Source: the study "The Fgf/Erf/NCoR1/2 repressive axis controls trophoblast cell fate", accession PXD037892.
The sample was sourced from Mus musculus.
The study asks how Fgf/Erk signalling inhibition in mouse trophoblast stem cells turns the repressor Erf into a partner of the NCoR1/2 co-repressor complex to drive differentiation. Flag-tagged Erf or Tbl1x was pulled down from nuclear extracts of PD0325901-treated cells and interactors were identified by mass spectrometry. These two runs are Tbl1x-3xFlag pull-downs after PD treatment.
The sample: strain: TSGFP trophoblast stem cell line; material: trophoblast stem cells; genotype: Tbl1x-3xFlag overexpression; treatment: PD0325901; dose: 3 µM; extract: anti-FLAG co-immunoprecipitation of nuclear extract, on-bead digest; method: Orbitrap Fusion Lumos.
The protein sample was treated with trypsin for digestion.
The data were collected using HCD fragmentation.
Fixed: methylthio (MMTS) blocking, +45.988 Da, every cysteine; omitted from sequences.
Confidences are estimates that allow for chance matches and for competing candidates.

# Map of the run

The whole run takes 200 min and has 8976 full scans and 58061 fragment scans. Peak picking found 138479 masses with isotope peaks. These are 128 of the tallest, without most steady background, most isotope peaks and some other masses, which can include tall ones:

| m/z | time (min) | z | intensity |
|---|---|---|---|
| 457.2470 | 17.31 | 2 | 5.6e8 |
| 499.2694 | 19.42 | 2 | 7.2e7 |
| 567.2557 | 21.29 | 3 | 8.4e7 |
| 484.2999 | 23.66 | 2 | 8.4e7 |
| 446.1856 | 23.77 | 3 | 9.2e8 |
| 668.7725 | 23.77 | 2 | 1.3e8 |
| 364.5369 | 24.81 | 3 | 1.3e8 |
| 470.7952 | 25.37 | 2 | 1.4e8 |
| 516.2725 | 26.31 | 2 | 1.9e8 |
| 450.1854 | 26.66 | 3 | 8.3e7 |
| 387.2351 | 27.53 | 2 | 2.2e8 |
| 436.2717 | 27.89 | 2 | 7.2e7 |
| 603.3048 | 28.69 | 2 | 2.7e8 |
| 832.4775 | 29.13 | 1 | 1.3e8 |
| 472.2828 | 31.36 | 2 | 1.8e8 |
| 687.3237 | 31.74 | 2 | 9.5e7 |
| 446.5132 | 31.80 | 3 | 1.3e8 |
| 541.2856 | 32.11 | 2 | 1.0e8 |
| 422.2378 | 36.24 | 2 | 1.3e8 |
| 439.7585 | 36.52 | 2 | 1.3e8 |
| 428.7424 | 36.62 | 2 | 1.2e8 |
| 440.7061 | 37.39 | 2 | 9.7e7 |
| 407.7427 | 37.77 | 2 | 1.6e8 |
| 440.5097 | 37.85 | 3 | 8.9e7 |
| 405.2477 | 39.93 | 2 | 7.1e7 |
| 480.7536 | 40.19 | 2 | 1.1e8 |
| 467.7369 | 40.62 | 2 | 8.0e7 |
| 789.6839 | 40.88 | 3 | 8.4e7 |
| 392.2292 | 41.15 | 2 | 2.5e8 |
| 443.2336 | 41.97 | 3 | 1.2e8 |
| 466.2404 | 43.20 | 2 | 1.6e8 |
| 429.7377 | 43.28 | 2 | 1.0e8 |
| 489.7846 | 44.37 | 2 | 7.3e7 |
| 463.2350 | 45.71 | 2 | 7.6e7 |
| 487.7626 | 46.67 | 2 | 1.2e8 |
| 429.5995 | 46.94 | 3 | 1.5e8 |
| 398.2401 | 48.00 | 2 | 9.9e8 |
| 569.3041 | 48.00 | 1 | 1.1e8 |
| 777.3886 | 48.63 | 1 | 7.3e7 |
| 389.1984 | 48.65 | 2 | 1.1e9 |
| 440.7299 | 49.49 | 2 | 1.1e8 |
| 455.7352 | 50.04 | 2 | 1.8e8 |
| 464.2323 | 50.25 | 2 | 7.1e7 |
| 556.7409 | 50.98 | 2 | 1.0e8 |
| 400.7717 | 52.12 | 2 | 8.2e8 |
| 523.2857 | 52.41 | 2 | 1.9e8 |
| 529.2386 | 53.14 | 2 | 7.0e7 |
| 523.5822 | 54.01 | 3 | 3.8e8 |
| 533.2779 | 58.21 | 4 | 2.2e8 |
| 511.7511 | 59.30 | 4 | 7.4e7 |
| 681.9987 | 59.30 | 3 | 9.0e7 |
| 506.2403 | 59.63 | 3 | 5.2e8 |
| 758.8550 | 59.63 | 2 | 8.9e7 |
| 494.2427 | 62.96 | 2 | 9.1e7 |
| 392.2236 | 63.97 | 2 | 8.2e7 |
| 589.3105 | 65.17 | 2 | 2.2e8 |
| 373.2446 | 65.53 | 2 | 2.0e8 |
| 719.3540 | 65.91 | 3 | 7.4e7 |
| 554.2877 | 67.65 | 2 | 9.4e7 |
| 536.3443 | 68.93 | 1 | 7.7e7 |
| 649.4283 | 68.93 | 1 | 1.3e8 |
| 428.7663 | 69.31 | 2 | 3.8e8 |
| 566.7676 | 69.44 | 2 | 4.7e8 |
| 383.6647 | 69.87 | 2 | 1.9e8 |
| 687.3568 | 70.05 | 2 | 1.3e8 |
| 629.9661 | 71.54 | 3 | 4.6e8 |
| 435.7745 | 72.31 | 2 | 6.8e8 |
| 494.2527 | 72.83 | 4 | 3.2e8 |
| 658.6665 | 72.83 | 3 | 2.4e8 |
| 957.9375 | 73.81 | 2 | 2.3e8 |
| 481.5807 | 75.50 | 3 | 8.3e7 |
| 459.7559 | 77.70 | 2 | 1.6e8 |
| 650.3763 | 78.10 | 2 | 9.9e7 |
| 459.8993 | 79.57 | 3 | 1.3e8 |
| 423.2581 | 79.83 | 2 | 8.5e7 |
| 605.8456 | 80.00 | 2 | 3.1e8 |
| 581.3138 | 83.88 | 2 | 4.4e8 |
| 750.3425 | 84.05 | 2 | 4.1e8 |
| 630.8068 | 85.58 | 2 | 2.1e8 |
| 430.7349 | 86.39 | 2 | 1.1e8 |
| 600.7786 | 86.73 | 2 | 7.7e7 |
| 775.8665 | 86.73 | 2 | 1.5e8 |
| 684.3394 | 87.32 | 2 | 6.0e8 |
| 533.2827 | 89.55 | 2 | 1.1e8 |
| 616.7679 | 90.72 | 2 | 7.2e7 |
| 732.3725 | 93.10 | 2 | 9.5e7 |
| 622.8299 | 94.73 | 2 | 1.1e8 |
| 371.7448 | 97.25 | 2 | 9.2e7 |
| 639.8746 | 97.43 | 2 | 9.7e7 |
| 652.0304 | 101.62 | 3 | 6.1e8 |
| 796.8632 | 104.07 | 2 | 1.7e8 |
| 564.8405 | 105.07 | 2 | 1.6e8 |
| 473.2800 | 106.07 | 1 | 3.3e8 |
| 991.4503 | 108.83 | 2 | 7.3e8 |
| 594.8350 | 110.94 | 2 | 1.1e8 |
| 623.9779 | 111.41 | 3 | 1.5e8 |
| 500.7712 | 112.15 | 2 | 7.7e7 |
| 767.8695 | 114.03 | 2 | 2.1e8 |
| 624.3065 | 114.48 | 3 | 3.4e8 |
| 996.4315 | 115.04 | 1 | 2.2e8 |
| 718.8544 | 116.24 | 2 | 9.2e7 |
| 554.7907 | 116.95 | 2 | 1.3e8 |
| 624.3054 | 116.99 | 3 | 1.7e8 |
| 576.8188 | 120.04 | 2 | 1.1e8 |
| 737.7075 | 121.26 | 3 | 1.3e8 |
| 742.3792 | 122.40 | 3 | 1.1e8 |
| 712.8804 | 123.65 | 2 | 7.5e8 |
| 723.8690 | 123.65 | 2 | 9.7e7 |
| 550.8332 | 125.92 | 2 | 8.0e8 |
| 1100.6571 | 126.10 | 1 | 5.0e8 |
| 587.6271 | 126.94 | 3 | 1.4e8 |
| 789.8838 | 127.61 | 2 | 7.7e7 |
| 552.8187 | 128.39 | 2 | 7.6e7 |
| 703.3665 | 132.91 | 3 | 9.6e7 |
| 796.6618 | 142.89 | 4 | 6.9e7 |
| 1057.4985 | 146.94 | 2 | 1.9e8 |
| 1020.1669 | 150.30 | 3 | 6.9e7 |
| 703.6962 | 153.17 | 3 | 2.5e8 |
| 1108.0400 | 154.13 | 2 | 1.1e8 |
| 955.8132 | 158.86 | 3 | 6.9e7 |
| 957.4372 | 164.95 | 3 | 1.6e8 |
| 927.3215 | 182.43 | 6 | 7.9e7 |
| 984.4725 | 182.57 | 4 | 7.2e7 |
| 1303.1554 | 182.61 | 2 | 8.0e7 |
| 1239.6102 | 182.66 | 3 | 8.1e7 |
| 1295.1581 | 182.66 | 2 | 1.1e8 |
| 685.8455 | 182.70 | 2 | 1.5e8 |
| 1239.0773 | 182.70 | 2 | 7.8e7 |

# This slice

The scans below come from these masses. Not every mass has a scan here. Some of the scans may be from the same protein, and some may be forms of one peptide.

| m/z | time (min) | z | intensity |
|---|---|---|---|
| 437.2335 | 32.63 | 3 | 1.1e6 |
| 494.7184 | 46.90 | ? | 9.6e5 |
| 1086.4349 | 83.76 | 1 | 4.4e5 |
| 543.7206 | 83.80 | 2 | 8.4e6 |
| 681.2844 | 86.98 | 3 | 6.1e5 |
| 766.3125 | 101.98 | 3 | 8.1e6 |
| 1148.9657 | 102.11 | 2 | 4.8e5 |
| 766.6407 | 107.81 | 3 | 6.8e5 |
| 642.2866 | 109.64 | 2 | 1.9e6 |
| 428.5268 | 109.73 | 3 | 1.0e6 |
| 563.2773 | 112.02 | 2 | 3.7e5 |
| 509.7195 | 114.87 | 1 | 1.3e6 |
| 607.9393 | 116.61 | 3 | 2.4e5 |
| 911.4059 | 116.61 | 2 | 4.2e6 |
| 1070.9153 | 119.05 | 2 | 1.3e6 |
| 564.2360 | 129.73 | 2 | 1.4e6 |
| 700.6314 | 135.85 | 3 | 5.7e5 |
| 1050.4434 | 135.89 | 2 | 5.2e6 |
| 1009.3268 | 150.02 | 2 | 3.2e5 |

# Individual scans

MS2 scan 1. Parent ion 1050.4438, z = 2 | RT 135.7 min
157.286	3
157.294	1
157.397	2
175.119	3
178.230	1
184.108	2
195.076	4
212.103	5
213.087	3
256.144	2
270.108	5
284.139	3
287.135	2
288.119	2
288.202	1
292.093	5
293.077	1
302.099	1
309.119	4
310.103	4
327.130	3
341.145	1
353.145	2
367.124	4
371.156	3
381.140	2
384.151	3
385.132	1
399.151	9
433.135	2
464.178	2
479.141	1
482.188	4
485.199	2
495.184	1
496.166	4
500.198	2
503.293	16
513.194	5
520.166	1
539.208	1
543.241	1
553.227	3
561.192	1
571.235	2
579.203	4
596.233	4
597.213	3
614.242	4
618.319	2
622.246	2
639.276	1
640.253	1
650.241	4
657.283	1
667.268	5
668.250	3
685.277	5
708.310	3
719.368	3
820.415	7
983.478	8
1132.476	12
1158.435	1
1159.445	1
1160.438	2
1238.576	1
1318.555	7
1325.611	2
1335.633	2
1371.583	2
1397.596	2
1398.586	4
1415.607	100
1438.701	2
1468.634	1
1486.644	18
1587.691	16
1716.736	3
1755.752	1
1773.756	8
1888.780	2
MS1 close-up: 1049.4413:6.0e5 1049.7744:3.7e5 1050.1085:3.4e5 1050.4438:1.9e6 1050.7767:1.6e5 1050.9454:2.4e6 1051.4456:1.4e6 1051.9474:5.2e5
Peptide candidates: {"NPDGETAPWCYTTDSQLR": 0.99}
Protein: Plasminogen (Plg, P20918)
Ion assignments: 175.119 = y1 | 184.108 = a2 | 195.076 = b2-NH3 | 212.103 = b2 | 213.087 = PD internal | 256.144 = PW-CO internal | 270.108 = PDG internal | 284.139 = PW internal | 288.119 = GET internal | 288.202 = y2 | 302.099 = DGE internal | 309.119 = b3-H2O | 310.103 = b3-NH3 | 327.130 = b3 | 367.124 = b4-NH3 | 384.151 = b4 | 399.151 = PDGE internal | 433.135 = PWC internal | 485.199 = a5 | 495.184 = b5-H2O | 496.166 = b5-NH3 | 500.198 = PDGET internal | 503.293 = y4 | 513.194 = b5 | 571.235 = PDGETA internal | 596.233 = b6-H2O | 597.213 = b6-NH3 | 614.242 = b6 | 618.319 = y5 | 657.283 = a7 | 667.268 = b7-H2O | 668.250 = b7-NH3 | 685.277 = b7 | 708.310 = y11++ | 719.368 = y6 | 820.415 = y7 | 983.478 = y8 | 1132.476 = y9 | 1318.555 = y10 | 1397.596 = y11-H2O | 1398.586 = y11-NH3 | 1415.607 = y11 | 1468.634 = y12-H2O | 1486.644 = y12 | 1587.691 = y13 | 1716.736 = y14 | 1755.752 = y15-H2O | 1773.756 = y15 | 1888.780 = y16

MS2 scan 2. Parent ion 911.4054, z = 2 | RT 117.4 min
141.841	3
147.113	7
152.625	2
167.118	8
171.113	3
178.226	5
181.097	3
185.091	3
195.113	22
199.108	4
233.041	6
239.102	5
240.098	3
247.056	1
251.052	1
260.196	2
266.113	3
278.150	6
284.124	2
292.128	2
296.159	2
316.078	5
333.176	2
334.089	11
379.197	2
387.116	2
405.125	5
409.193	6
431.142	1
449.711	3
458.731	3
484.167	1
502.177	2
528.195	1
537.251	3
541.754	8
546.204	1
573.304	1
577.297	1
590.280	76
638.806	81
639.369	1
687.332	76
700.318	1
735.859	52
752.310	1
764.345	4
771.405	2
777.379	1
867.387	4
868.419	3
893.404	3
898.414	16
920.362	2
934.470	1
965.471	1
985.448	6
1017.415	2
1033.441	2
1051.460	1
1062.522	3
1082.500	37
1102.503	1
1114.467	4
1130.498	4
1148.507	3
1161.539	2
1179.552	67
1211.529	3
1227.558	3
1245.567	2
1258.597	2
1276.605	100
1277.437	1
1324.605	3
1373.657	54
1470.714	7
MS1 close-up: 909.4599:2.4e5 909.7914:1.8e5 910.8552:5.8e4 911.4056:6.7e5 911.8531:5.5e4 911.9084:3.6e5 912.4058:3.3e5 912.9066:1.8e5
Peptide candidates: {"CTTPPPPPSPTYQCLK": 0.99}
Protein: Plasminogen (Plg, P20918)
Ion assignments: 147.113 = y1 | 167.118 = PP-CO internal | 171.113 = TP-CO internal | 181.097 = TP-H2O internal | 185.091 = PS internal | 195.113 = PP internal | 199.108 = TP internal | 233.041 = b2-H2O | 251.052 = b2 | 260.196 = y2 | 278.150 = TPP-H2O internal | 292.128 = YQ internal | 296.159 = TPP internal | 334.089 = b3-H2O | 379.197 = PPPS internal | 409.193 = y3 | 431.142 = b4-H2O | 528.195 = b5-H2O | 537.251 = y4 | 541.754 = y9++ | 546.204 = b5 | 573.304 = PPPPPS internal | 577.297 = PPPSPT internal | 590.280 = y10++ | 638.806 = y11++ | 687.332 = y12++ | 700.318 = y5 | 735.859 = y13++ | 752.310 = PTYQCL internal | 777.379 = y14-H2O++ | 898.414 = y7 | 985.448 = y8 | 1082.500 = y9 | 1161.539 = y10-H2O | 1179.552 = y10 | 1258.597 = y11-H2O | 1276.605 = y11 | 1373.657 = y12 | 1470.714 = y13

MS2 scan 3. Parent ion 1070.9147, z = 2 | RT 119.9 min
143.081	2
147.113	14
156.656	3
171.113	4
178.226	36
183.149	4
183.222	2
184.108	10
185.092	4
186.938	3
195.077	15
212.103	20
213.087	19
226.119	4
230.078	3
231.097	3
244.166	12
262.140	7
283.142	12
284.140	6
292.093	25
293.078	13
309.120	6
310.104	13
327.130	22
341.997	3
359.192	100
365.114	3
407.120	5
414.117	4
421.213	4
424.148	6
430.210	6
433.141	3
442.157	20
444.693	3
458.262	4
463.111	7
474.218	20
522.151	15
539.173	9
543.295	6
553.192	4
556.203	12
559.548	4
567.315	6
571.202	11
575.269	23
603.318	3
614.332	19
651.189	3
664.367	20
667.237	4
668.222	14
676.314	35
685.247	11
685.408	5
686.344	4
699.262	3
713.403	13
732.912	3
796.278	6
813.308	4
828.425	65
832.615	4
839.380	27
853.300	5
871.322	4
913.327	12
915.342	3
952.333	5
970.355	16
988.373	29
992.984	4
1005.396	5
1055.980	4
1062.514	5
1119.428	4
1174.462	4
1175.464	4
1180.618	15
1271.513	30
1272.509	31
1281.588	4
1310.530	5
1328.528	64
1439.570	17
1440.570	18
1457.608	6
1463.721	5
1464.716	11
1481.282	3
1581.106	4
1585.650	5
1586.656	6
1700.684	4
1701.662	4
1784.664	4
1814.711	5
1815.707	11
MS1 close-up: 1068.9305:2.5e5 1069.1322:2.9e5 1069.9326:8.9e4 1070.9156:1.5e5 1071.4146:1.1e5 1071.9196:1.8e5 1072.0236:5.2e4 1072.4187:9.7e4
Peptide candidates: {"NPDNDEQGPWCYTTDPDK": 0.99}
Protein: Plasminogen (Plg, P20918)
Ion assignments: 147.113 = y1 | 184.108 = a2 | 185.092 = PD-CO internal | 195.077 = b2-NH3 | 212.103 = b2 | 213.087 = PD internal | 230.078 = DN internal | 262.140 = y2 | 283.142 = QGP internal | 284.140 = PW internal | 309.120 = b3-H2O | 310.104 = b3-NH3 | 327.130 = b3 | 359.192 = y3 | 414.117 = CYT internal | 424.148 = b4-NH3 | 442.157 = PDND internal | 474.218 = y4 | 539.173 = b5-NH3 | 556.203 = b5 | 571.202 = PDNDE internal | 575.269 = y5 | 667.237 = b6-H2O | 668.222 = b6-NH3 | 676.314 = y6 | 685.247 = b6 | 699.262 = PDNDEQ internal | 796.278 = b7-NH3 | 813.308 = b7 | 839.380 = y7 | 853.300 = b8-NH3 | 970.355 = y8-H2O | 988.373 = y8 | 1005.396 = y17-NH3++ | 1174.462 = y9 | 1175.464 = y9 isotope | 1271.513 = y10 | 1272.509 = y10 isotope | 1310.530 = y11-H2O | 1328.528 = y11 | 1439.570 = y12-NH3 | 1440.570 = y12-NH3 isotope | 1585.650 = y13 | 1586.656 = y13 isotope | 1700.684 = y14 | 1814.711 = y15

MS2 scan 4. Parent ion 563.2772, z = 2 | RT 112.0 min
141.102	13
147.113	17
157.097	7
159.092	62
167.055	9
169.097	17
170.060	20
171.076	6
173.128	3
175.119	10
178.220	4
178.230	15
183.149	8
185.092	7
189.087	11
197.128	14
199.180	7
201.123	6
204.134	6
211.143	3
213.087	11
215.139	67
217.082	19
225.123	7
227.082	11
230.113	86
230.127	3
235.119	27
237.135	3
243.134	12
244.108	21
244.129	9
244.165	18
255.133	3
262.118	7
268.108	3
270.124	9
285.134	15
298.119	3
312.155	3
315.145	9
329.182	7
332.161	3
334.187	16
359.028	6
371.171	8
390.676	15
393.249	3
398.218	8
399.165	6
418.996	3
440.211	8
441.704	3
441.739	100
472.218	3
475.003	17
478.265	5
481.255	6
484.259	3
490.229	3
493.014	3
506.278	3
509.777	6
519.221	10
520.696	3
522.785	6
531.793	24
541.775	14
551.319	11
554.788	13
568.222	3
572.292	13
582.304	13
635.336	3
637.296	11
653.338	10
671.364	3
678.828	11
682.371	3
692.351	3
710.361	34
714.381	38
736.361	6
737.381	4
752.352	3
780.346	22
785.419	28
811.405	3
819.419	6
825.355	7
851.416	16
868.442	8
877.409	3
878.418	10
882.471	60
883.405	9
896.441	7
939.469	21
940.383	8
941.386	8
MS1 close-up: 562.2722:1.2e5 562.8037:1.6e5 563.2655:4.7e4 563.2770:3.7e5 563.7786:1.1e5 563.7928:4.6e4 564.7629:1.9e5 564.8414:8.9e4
Peptide candidates: {"WGATFPHVPN": 0.99}
Protein: Plasminogen (Plg, P20918)
Ion assignments: 159.092 = Imm-W | 213.087 = y2-NH3 | 230.113 = y2 | 244.108 = b2 | 312.155 = y3-NH3 | 315.145 = b3 | 329.182 = y3 | 334.187 = PHV internal | 481.255 = FPHV internal | 710.361 = y6 | 811.405 = y7 | 868.442 = a8 | 896.441 = b8 | 939.469 = y9

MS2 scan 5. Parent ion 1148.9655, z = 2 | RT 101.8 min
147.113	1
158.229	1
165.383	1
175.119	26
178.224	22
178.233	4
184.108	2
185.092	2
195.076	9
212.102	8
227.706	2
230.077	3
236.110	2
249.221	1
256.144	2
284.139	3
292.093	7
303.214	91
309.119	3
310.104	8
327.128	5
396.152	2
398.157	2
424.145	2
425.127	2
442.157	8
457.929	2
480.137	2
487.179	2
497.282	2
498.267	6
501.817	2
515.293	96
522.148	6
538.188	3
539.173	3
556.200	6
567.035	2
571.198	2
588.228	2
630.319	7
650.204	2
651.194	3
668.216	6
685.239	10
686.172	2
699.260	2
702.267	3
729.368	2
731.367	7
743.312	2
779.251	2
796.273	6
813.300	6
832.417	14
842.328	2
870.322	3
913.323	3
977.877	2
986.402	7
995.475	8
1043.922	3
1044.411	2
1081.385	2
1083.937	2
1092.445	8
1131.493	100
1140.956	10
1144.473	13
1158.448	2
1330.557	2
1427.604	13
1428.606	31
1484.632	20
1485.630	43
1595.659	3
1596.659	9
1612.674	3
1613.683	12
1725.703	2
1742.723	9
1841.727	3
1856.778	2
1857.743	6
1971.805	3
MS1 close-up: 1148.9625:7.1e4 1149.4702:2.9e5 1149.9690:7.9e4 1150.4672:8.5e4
Compared with scan 3, the neutral mass is about 156.10 Da heavier. Shared peaks include that scan's b2, b3, b5, b6 and b7. Moved by the same mass: scan 3's y1 to 303.214 (y2 here), y3 to 515.293 (y4 here), y4 to 630.319 (y5 here), y5 to 731.367 (y6 here), y6 to 832.417 (y7 here).
Peptide candidates: {"NPDNDEQGPWCYTTDPDKR": 0.98}
Protein: Plasminogen (Plg, P20918)
Ion assignments: 175.119 = y1 | 184.108 = a2 | 195.076 = b2-NH3 | 212.102 = b2 | 230.077 = DN internal | 256.144 = PW-CO internal | 284.139 = PW internal | 303.214 = y2 | 309.119 = b3-H2O | 310.104 = b3-NH3 | 327.128 = b3 | 424.145 = b4-NH3 | 442.157 = PDND internal | 487.179 = NDEQ internal | 497.282 = y4-H2O | 498.267 = y4-NH3 | 515.293 = y4 | 538.188 = b5-H2O | 539.173 = b5-NH3 | 556.200 = b5 | 571.198 = PDNDE internal | 630.319 = y5 | 668.216 = b6-NH3 | 685.239 = b6 | 699.260 = PDNDEQ internal | 731.367 = y6 | 796.273 = b7-NH3 | 813.300 = b7 | 832.417 = y7 | 842.328 = a8 | 870.322 = b8 | 995.475 = y8 | 1144.473 = y9 | 1330.557 = y10 | 1427.604 = y11 | 1484.632 = y12 | 1595.659 = y13-NH3 | 1612.674 = y13

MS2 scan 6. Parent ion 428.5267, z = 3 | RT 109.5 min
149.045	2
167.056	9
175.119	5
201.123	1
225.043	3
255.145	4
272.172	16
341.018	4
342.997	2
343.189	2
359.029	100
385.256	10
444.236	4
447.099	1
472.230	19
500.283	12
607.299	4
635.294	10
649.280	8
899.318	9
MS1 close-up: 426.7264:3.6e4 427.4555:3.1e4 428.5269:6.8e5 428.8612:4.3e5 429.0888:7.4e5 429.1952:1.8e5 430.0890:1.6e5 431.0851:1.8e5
Peptide candidates: {"RWEYCDIPR": 0.99}
Protein: Plasminogen (Plg, P20918)
Ion assignments: 175.119 = y1 | 255.145 = y2-NH3 | 272.172 = y2 | 343.189 = b2 | 385.256 = y3 | 444.236 = a3 | 472.230 = b3 | 500.283 = y4 | 607.299 = a4 | 635.294 = b4 | 649.280 = y5 | 899.318 = b6

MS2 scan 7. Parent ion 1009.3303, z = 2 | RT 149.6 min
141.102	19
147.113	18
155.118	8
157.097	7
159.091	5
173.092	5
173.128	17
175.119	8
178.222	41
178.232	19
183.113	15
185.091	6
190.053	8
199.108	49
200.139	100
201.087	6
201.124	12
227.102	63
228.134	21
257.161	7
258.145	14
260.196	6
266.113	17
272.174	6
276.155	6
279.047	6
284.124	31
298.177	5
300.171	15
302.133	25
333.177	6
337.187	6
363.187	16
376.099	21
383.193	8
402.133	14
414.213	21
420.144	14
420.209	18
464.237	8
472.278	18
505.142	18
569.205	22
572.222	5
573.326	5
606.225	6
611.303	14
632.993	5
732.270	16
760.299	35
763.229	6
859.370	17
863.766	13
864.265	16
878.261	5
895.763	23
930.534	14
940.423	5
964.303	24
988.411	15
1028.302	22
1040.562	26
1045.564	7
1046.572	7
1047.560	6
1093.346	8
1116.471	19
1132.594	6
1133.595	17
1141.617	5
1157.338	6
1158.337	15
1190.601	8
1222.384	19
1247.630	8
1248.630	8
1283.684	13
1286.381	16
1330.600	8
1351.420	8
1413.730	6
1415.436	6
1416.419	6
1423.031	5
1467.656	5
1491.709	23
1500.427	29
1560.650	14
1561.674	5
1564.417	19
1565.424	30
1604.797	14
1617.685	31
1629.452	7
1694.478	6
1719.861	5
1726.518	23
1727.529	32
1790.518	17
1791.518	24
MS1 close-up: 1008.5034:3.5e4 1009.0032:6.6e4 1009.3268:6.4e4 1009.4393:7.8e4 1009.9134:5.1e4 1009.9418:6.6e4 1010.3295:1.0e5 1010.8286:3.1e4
Peptide candidates: {"NIPECEEECM[+15.9949]YCSGEK": 0.99}
Protein: Plasminogen (Plg, P20918)
Ion assignments: 147.113 = y1 | 200.139 = a2 | 228.134 = b2 | 258.145 = y2-H2O | 276.155 = y2 | 333.177 = y3 | 376.099 = PEC internal | 420.209 = y4 | 505.142 = PECE internal | 569.205 = y5 | 732.270 = b6 | 763.229 = PECEEE internal | 863.766 = y14-CH4SO++ | 864.265 = y14-CH4SO++ isotope | 895.763 = y14++ | 964.303 = y8-CH4SO | 1028.302 = y8 | 1093.346 = y9-CH4SO | 1157.338 = y9 | 1222.384 = y10-CH4SO | 1286.381 = b10 | 1351.420 = y11-CH4SO | 1415.436 = y11 | 1500.427 = y12-CH4SO | 1564.417 = y12 | 1565.424 = y12 isotope | 1726.518 = y14-CH4SO | 1727.529 = y14-CH4SO isotope | 1790.518 = y14 | 1791.518 = y14 isotope

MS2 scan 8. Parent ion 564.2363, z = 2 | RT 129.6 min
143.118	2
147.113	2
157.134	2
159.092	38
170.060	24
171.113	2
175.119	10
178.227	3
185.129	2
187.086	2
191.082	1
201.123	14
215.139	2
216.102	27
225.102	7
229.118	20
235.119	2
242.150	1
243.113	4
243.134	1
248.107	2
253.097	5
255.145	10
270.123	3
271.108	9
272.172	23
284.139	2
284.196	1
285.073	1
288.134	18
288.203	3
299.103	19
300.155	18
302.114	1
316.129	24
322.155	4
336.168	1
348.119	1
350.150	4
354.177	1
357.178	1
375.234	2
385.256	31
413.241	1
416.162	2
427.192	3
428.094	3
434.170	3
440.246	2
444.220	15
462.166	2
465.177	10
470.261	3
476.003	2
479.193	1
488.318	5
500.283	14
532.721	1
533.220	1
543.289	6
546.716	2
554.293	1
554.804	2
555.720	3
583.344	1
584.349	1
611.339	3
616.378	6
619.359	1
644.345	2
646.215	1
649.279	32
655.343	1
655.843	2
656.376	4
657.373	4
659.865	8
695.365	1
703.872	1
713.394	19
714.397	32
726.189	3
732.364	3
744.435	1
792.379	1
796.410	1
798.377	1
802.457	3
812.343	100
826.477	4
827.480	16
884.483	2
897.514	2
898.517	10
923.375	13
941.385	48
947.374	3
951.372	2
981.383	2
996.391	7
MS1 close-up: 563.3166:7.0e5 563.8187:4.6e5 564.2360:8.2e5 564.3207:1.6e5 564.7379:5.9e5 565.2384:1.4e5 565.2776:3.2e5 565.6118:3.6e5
Compared with scan 6, the neutral mass is about 156.10 Da lighter. The peaks in common include scan 6's y1, y2, y3, y4 and y5. Moved by the same mass: scan 6's b3 to 316.129 (b2 here), b4 to 479.193 (b3 here).
Peptide candidates: {"WEYCDIPR": 0.99}
Protein: Plasminogen (Plg, P20918)
Ion assignments: 159.092 = Imm-W | 175.119 = y1 | 201.123 = DI-CO internal | 229.118 = DI internal | 255.145 = y2-NH3 | 272.172 = y2 | 288.134 = a2 | 316.129 = b2 | 385.256 = y3 | 428.094 = YCD internal | 479.193 = b3 | 500.283 = y4 | 555.720 = precursor-NH3++ | 649.279 = y5 | 812.343 = y6 | 923.375 = y7-H2O | 941.385 = y7

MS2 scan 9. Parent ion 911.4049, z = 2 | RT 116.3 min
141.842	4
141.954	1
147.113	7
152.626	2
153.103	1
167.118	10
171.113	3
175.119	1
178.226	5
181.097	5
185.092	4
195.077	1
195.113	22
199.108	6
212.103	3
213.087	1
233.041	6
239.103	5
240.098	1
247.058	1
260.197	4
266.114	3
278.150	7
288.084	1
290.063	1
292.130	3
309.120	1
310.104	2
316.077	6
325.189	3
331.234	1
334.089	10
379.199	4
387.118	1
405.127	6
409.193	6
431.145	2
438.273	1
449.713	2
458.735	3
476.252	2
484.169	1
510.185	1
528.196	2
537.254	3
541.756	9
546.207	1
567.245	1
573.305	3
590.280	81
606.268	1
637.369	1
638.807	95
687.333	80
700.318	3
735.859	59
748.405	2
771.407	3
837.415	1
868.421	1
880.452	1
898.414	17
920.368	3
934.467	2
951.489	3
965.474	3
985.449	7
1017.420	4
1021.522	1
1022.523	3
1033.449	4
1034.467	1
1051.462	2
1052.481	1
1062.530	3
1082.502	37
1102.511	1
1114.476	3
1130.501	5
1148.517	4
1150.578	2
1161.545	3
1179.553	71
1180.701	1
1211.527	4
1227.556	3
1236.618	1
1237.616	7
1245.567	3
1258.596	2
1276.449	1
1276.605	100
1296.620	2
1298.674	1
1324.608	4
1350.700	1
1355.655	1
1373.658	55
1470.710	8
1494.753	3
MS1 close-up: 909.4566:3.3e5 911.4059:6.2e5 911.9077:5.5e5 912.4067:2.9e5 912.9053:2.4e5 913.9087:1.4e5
The same precursor as scan 2. Shared peaks include that scan's y10, y10++, y11, y11++, y12, y12++, y13 and y13++.
Peptide candidates: {"CTTPPPPPSPTYQCLK": 0.99}
Protein: Plasminogen (Plg, P20918)
Ion assignments: 147.113 = y1 | 167.118 = PP-CO internal | 171.113 = TP-CO internal | 181.097 = TP-H2O internal | 185.092 = PS internal | 195.113 = PP internal | 199.108 = TP internal | 233.041 = b2-H2O | 260.197 = y2 | 292.130 = YQ internal | 334.089 = b3-H2O | 379.199 = PPPS internal | 409.193 = y3 | 431.145 = b4-H2O | 476.252 = PPPPS internal | 528.196 = b5-H2O | 537.254 = y4 | 541.756 = y9++ | 546.207 = b5 | 573.305 = PPPPPS internal | 590.280 = y10++ | 638.807 = y11++ | 687.333 = y12++ | 700.318 = y5 | 735.859 = y13++ | 898.414 = y7 | 985.449 = y8 | 1082.502 = y9 | 1161.545 = y10-H2O | 1179.553 = y10 | 1258.596 = y11-H2O | 1276.605 = y11 | 1355.655 = y12-H2O | 1373.658 = y12 | 1470.710 = y13

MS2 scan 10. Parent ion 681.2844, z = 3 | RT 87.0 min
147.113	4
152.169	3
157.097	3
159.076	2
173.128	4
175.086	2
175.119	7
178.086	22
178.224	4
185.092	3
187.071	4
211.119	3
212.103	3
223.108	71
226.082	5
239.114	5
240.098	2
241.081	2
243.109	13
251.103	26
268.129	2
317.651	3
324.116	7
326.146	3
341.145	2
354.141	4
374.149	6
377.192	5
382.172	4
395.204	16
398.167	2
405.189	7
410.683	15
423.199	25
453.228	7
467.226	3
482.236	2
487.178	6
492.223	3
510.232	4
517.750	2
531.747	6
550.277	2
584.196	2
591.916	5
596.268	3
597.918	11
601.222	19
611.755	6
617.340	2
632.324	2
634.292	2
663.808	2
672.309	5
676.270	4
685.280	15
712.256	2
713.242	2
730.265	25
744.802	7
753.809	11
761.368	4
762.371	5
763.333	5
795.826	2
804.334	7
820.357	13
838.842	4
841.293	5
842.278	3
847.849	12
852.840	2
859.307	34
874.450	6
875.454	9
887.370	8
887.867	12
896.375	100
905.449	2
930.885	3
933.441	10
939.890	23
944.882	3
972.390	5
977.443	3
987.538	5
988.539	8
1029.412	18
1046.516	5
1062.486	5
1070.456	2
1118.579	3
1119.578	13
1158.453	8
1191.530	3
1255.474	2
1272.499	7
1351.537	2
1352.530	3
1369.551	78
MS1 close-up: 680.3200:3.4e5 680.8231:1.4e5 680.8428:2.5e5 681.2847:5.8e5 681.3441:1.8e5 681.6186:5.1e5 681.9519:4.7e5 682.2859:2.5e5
Peptide candidates: {"YSPSTHPNEGLEENYCR": 0.99}
Protein: Plasminogen (Plg, P20918)
Ion assignments: 157.097 = SP-CO internal | 159.076 = EG-CO internal | 175.119 = y1 | 185.092 = SP internal | 187.071 = EG internal | 211.119 = TH-CO internal | 212.103 = PN internal | 223.108 = a2 | 239.114 = TH internal | 251.103 = b2 | 324.116 = y2 | 326.146 = STH internal | 341.145 = PNE internal | 398.167 = PNEG internal | 423.199 = PSTH internal | 487.178 = y3 | 584.196 = y4-NH3 | 597.918 = y15+++ | 601.222 = y4 | 634.292 = PSTHPN internal | 676.270 = y11-H2O++ | 685.280 = y11++ | 712.256 = y5-H2O | 713.242 = y5-NH3 | 730.265 = y5 | 744.802 = y12-H2O++ | 753.809 = y12++ | 795.826 = y13-NH3++ | 804.334 = y13++ | 838.842 = y14-H2O++ | 841.293 = y6-H2O | 842.278 = y6-NH3 | 847.849 = y14++ | 859.307 = y6 | 887.370 = y15-H2O++ | 887.867 = y15-NH3++ | 896.375 = y15++ | 930.885 = y16-H2O++ | 939.890 = y16++ | 972.390 = y7 | 1029.412 = y8 | 1070.456 = b10 | 1158.453 = y9 | 1255.474 = y10-NH3 | 1272.499 = y10 | 1351.537 = y11-H2O | 1352.530 = y11-NH3 | 1369.551 = y11

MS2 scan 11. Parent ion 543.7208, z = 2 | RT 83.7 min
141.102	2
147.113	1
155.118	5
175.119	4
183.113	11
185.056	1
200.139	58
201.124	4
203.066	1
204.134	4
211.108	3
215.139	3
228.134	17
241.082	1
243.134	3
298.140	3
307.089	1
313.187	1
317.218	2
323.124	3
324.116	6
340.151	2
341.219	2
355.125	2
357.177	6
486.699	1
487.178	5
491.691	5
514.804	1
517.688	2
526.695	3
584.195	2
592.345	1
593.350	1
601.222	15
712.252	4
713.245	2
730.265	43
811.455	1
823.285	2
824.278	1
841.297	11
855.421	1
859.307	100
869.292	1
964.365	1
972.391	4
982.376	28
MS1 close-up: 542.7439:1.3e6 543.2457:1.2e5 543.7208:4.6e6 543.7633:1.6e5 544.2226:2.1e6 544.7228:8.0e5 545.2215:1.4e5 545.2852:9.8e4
Peptide candidates: {"NLEENYCR": 0.99}
Protein: Plasminogen (Plg, P20918)
Ion assignments: 175.119 = y1 | 200.139 = a2 | 211.108 = b2-NH3 | 215.139 = LE-CO internal | 228.134 = b2 | 243.134 = LE internal | 307.089 = y2-NH3 | 324.116 = y2 | 340.151 = b3-NH3 | 357.177 = b3 | 486.699 = y7++ | 487.178 = y3 | 584.195 = y4-NH3 | 601.222 = y4 | 712.252 = y5-H2O | 713.245 = y5-NH3 | 730.265 = y5 | 841.297 = y6-H2O | 859.307 = y6 | 972.391 = y7

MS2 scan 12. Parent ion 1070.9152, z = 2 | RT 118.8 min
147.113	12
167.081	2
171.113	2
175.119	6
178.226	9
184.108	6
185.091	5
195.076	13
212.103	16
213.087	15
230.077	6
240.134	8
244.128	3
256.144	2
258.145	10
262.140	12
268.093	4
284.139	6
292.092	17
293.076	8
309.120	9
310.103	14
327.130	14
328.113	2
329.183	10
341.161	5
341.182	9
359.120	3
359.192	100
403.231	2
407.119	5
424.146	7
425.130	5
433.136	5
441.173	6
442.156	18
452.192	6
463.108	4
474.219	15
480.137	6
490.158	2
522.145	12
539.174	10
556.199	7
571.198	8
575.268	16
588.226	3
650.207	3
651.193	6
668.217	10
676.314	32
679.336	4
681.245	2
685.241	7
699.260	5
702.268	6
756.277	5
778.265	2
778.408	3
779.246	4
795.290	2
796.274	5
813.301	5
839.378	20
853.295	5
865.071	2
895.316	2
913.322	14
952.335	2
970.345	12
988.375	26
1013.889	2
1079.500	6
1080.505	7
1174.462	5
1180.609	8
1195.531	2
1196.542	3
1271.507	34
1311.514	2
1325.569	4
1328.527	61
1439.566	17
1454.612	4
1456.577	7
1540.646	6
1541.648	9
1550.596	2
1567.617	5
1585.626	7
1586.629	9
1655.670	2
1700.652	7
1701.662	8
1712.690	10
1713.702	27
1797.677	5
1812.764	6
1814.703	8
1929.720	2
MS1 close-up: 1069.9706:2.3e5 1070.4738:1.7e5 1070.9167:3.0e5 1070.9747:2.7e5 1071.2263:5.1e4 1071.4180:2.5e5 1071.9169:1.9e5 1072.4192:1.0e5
The same precursor as scan 3. Shared peaks include that scan's y7, y8, y9, y10, y11, y13, y14 and y15.
Peptide candidates: {"NPDNDEQGPWCYTTDPDK": 0.99}
Protein: Plasminogen (Plg, P20918)
Ion assignments: 147.113 = y1 | 184.108 = a2 | 185.091 = PD-CO internal | 195.076 = b2-NH3 | 212.103 = b2 | 213.087 = PD internal | 230.077 = DN internal | 244.128 = y2-H2O | 256.144 = PW-CO internal | 262.140 = y2 | 284.139 = PW internal | 309.120 = b3-H2O | 310.103 = b3-NH3 | 327.130 = b3 | 328.113 = DPD internal | 341.161 = GPW internal | 341.182 = y3-H2O | 359.120 = NDE internal | 359.192 = y3 | 424.146 = b4-NH3 | 433.136 = PWC internal | 441.173 = b4 | 442.156 = PDND internal | 474.219 = y4 | 490.158 = GPWC internal | 539.174 = b5-NH3 | 556.199 = b5 | 571.198 = PDNDE internal | 575.268 = y5 | 668.217 = b6-NH3 | 676.314 = y6 | 685.241 = b6 | 699.260 = PDNDEQ internal | 795.290 = b7-H2O | 796.274 = b7-NH3 | 813.301 = b7 | 839.378 = y7 | 853.295 = b8-NH3 | 988.375 = y8 | 1013.889 = y17++ | 1174.462 = y9 | 1271.507 = y10 | 1328.527 = y11 | 1439.566 = y12-NH3 | 1456.577 = y12 | 1567.617 = y13-H2O | 1585.626 = y13 | 1586.629 = y13 isotope | 1700.652 = y14 | 1701.662 = y14 isotope | 1797.677 = y15-NH3 | 1814.703 = y15 | 1929.720 = y16
Likely also present: GTVAVGDSEEDGEDVFEVER, 2+, precursor 1069.97. Ions: 175.119 = y1 | 258.145 = b3 | 329.183 = b4 | 403.231 = y3 | 679.336 = y5 | 778.408 = y6 | 1079.500 = y9

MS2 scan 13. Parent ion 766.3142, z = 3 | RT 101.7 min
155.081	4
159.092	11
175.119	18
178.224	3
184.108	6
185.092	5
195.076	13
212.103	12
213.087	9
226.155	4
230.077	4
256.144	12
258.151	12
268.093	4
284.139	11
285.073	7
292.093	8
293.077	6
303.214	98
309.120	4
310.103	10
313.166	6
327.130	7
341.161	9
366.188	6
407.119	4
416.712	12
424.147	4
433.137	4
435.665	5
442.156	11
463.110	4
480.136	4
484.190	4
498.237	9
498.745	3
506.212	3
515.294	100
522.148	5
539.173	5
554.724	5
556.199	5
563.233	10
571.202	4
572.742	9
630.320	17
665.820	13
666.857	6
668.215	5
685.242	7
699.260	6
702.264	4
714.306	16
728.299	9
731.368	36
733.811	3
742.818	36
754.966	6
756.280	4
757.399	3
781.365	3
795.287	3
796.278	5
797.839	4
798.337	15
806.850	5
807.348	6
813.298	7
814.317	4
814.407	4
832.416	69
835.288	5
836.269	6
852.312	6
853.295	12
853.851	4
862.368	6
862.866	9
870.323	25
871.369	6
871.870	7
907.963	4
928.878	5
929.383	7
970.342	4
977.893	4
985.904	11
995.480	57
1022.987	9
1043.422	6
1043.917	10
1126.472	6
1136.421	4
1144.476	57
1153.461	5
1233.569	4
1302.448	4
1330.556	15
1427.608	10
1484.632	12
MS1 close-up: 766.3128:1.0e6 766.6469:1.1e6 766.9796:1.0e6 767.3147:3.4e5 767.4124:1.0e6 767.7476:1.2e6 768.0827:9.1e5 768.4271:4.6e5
The same neutral mass as scan 5, in a different charge state and at about the same time. Recurring here: scan 5's y5, y6, y7, y8, y9, y10, y11 and y12.
Peptide candidates: {"NPDNDEQGPWCYTTDPDKR": 0.98}
Protein: Plasminogen (Plg, P20918)
Ion assignments: 155.081 = GP internal | 159.092 = Imm-W | 175.119 = y1 | 184.108 = a2 | 185.092 = PD-CO internal | 195.076 = b2-NH3 | 212.103 = b2 | 213.087 = PD internal | 230.077 = DN internal | 256.144 = PW-CO internal | 258.151 = y4++ | 284.139 = PW internal | 303.214 = y2 | 309.120 = b3-H2O | 310.103 = b3-NH3 | 327.130 = b3 | 341.161 = GPW internal | 366.188 = y6++ | 416.712 = y7++ | 424.147 = b4-NH3 | 433.137 = PWC internal | 442.156 = PDND internal | 515.294 = y4 | 539.173 = b5-NH3 | 556.199 = b5 | 571.202 = PDNDE internal | 572.742 = y9++ | 630.320 = y5 | 668.215 = b6-NH3 | 685.242 = b6 | 699.260 = PDNDEQ internal | 714.306 = y11++ | 728.299 = y18+++ | 731.368 = y6 | 733.811 = y12-H2O++ | 742.818 = y12++ | 795.287 = b7-H2O | 796.278 = b7-NH3 | 797.839 = y13-H2O++ | 798.337 = y13-NH3++ | 806.850 = y13++ | 807.348 = y13++ isotope | 813.298 = b7 | 814.407 = y7-H2O | 832.416 = y7 | 852.312 = b8-H2O | 853.295 = b8-NH3 | 862.368 = y14-H2O++ | 862.866 = y14-H2O++ isotope | 870.323 = b8 | 871.369 = y14++ | 871.870 = y14++ isotope | 928.878 = y15++ | 929.383 = y15++ isotope | 985.904 = y16++ | 995.480 = y8 | 1043.422 = y17++ | 1043.917 = y17++ isotope | 1126.472 = y9-H2O | 1136.421 = b10-NH3 | 1144.476 = y9 | 1153.461 = b10 | 1302.448 = b11 | 1330.556 = y10 | 1427.608 = y11 | 1484.632 = y12

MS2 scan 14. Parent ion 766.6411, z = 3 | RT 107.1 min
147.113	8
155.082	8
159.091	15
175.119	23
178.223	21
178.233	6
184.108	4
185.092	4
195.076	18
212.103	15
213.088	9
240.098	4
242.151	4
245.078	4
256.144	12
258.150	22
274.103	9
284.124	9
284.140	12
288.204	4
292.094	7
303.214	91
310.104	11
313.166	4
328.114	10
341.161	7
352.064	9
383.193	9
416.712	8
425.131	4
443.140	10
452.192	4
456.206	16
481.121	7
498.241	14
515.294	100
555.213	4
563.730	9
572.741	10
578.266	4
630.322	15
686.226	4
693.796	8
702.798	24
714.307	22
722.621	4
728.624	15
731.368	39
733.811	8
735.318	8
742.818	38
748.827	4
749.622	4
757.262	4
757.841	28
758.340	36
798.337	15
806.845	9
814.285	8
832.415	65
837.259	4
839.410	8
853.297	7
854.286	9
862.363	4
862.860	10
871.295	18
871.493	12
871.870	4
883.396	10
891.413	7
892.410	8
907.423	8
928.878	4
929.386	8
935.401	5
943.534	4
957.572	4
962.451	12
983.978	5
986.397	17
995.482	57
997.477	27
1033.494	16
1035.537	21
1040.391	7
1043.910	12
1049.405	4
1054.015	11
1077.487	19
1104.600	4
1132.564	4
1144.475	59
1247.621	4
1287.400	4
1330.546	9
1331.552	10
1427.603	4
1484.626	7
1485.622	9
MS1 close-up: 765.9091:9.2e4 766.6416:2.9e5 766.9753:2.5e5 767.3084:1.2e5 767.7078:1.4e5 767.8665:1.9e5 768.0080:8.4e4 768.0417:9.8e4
Compared with scan 13, this peptide measures about 0.98 Da heavier. Shared peaks include that scan's y9++, y10, y11, y11++, y12, y12++, y13++ and y15++. Shifted by that mass, divided by the ion's charge: that scan's b6 to 686.226, b7 to 814.285, y16++ to 986.397, y17++ to 1043.910, y18+++ to 728.624.
Peptide candidates: {"NPDN[+0.9840]DEQGPWCYTTDPDKR": 0.95}
Protein: Plasminogen (Plg, P20918)
Ion assignments: 155.082 = GP internal | 159.091 = Imm-W | 175.119 = y1 | 184.108 = a2 | 185.092 = PD-CO internal | 195.076 = b2-NH3 | 212.103 = b2 | 213.088 = PD internal | 245.078 = DE internal | 256.144 = PW-CO internal | 258.150 = y4++ | 284.140 = PW internal | 303.214 = y2 | 310.104 = b3-NH3 | 328.114 = PDN[+0.9840] internal | 341.161 = GPW internal | 416.712 = y7++ | 425.131 = b4-NH3 | 443.140 = PDN[+0.9840]D internal | 456.206 = DPDK internal | 498.241 = y8++ | 515.294 = y4 | 563.730 = y9-H2O++ | 572.741 = y9++ | 630.322 = y5 | 686.226 = b6 | 714.307 = y11++ | 728.624 = y18+++ | 731.368 = y6 | 733.811 = y12-H2O++ | 742.818 = y12++ | 798.337 = y13-NH3++ | 806.845 = y13++ | 814.285 = b7 | 832.415 = y7 | 853.297 = b8-H2O | 854.286 = b8-NH3 | 862.363 = y14-H2O++ | 862.860 = y14-NH3++ | 928.878 = y15++ | 929.386 = y15++ isotope | 986.397 = y16++ | 995.482 = y8 | 1043.910 = y17++ | 1144.475 = y9 | 1330.546 = y10 | 1331.552 = y10 isotope | 1427.603 = y11 | 1484.626 = y12 | 1485.622 = y12 isotope

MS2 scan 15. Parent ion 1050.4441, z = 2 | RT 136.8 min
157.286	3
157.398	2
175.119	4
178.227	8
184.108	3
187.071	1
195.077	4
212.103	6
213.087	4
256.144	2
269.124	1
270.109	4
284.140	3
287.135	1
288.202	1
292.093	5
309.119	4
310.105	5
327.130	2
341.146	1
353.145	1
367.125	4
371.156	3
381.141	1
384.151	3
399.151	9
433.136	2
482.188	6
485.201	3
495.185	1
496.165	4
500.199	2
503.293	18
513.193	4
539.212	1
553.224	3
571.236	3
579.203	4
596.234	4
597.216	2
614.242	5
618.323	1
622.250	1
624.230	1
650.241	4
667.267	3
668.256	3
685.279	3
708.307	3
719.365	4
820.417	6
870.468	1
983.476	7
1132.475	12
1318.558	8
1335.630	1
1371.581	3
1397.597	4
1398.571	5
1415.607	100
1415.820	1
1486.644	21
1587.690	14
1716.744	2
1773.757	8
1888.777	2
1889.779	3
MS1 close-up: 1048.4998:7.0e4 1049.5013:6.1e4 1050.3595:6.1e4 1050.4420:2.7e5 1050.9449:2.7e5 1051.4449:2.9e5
The same precursor as scan 1. The peaks in common include scan 1's y10, y11, y11++, y12, y13, y14, y15 and y16.
Peptide candidates: {"NPDGETAPWCYTTDSQLR": 0.99}
Protein: Plasminogen (Plg, P20918)
Ion assignments: 175.119 = y1 | 184.108 = a2 | 187.071 = GE internal | 195.077 = b2-NH3 | 212.103 = b2 | 213.087 = PD internal | 256.144 = PW-CO internal | 270.109 = PDG internal | 284.140 = PW internal | 288.202 = y2 | 309.119 = b3-H2O | 310.105 = b3-NH3 | 327.130 = b3 | 367.125 = b4-NH3 | 384.151 = b4 | 399.151 = PDGE internal | 433.136 = PWC internal | 485.201 = a5 | 495.185 = b5-H2O | 496.165 = b5-NH3 | 500.199 = PDGET internal | 503.293 = y4 | 513.193 = b5 | 571.236 = PDGETA internal | 596.234 = b6-H2O | 597.216 = b6-NH3 | 614.242 = b6 | 618.323 = y5 | 667.267 = b7-H2O | 668.256 = b7-NH3 | 685.279 = b7 | 708.307 = y11++ | 719.365 = y6 | 820.417 = y7 | 983.476 = y8 | 1132.475 = y9 | 1318.558 = y10 | 1397.597 = y11-H2O | 1398.571 = y11-NH3 | 1415.607 = y11 | 1486.644 = y12 | 1587.690 = y13 | 1716.744 = y14 | 1773.757 = y15 | 1888.777 = y16 | 1889.779 = y16 isotope

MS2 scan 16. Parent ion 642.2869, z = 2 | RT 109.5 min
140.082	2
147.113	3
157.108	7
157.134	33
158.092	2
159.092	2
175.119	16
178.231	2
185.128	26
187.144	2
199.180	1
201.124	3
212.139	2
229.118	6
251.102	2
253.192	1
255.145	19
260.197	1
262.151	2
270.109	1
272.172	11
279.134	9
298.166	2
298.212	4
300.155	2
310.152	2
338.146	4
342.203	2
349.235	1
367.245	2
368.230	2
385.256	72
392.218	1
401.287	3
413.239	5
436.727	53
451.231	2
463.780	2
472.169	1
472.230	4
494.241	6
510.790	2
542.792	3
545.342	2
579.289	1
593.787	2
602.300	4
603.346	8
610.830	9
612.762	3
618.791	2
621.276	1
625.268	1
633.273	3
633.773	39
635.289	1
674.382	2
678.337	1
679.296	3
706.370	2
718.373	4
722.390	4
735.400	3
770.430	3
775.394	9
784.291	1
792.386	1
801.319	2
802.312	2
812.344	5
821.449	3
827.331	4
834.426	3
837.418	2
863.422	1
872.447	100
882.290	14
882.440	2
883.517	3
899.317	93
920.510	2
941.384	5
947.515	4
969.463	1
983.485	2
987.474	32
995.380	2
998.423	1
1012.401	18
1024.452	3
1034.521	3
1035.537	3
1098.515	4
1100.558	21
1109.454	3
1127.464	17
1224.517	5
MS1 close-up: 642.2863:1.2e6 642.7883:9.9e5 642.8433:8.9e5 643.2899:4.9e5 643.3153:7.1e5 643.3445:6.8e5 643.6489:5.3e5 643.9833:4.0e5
Same neutral mass as scan 6, at another charge and at about the same time. The peaks in common include that scan's b3, b4, b6, y1, y2 and y3.
Peptide candidates: {"RWEYCDIPR": 0.99}
Protein: Plasminogen (Plg, P20918)
Ion assignments: 157.108 = y1-H2O | 158.092 = y1-NH3 | 159.092 = Imm-W | 175.119 = y1 | 201.124 = DI-CO internal | 229.118 = DI internal | 255.145 = y2-NH3 | 272.172 = y2 | 367.245 = y3-H2O | 368.230 = y3-NH3 | 385.256 = y3 | 472.230 = b3 | 633.773 = precursor-NH3++ | 635.289 = b4 | 784.291 = b5 | 812.344 = y6 | 882.290 = b6-NH3 | 899.317 = b6 | 941.384 = y7 | 995.380 = b7-NH3 | 1012.401 = b7 | 1109.454 = b8 | 1127.464 = y8

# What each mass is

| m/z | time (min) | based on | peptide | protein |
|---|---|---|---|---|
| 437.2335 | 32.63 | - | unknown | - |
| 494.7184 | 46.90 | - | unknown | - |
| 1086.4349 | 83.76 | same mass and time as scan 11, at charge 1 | NLEENYCR | Plg |
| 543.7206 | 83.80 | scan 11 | NLEENYCR | Plg |
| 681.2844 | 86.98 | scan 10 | YSPSTHPNEGLEENYCR | Plg |
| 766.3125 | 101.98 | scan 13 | NPDNDEQGPWCYTTDPDKR | Plg |
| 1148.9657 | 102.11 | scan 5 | NPDNDEQGPWCYTTDPDKR | Plg |
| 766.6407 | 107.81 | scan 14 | NPDN[+0.9840]DEQGPWCYTTDPDKR | Plg |
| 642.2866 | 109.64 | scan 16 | RWEYCDIPR | Plg |
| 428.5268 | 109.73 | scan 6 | RWEYCDIPR | Plg |
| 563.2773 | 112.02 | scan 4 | WGATFPHVPN | Plg |
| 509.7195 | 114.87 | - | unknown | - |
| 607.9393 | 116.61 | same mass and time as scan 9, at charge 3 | CTTPPPPPSPTYQCLK | Plg |
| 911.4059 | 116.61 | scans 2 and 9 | CTTPPPPPSPTYQCLK | Plg |
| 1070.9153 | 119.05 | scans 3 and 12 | NPDNDEQGPWCYTTDPDK | Plg |
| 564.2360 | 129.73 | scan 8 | WEYCDIPR | Plg |
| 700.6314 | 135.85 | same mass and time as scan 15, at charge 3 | NPDGETAPWCYTTDSQLR | Plg |
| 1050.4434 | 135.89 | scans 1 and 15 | NPDGETAPWCYTTDSQLR | Plg |
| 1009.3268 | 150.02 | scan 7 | NIPECEEECM[+15.9949]YCSGEK | Plg |

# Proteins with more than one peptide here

- Scans 1, 2, 3, 4, 5, 6, 7, 8, 9, 10, 11, 12, 13, 14, 15 and 16: 10 peptides of Plasminogen (Plg, P20918). These scans cover residues 127-172, 177-192, 253-277 and 318-343 of its 812 residues.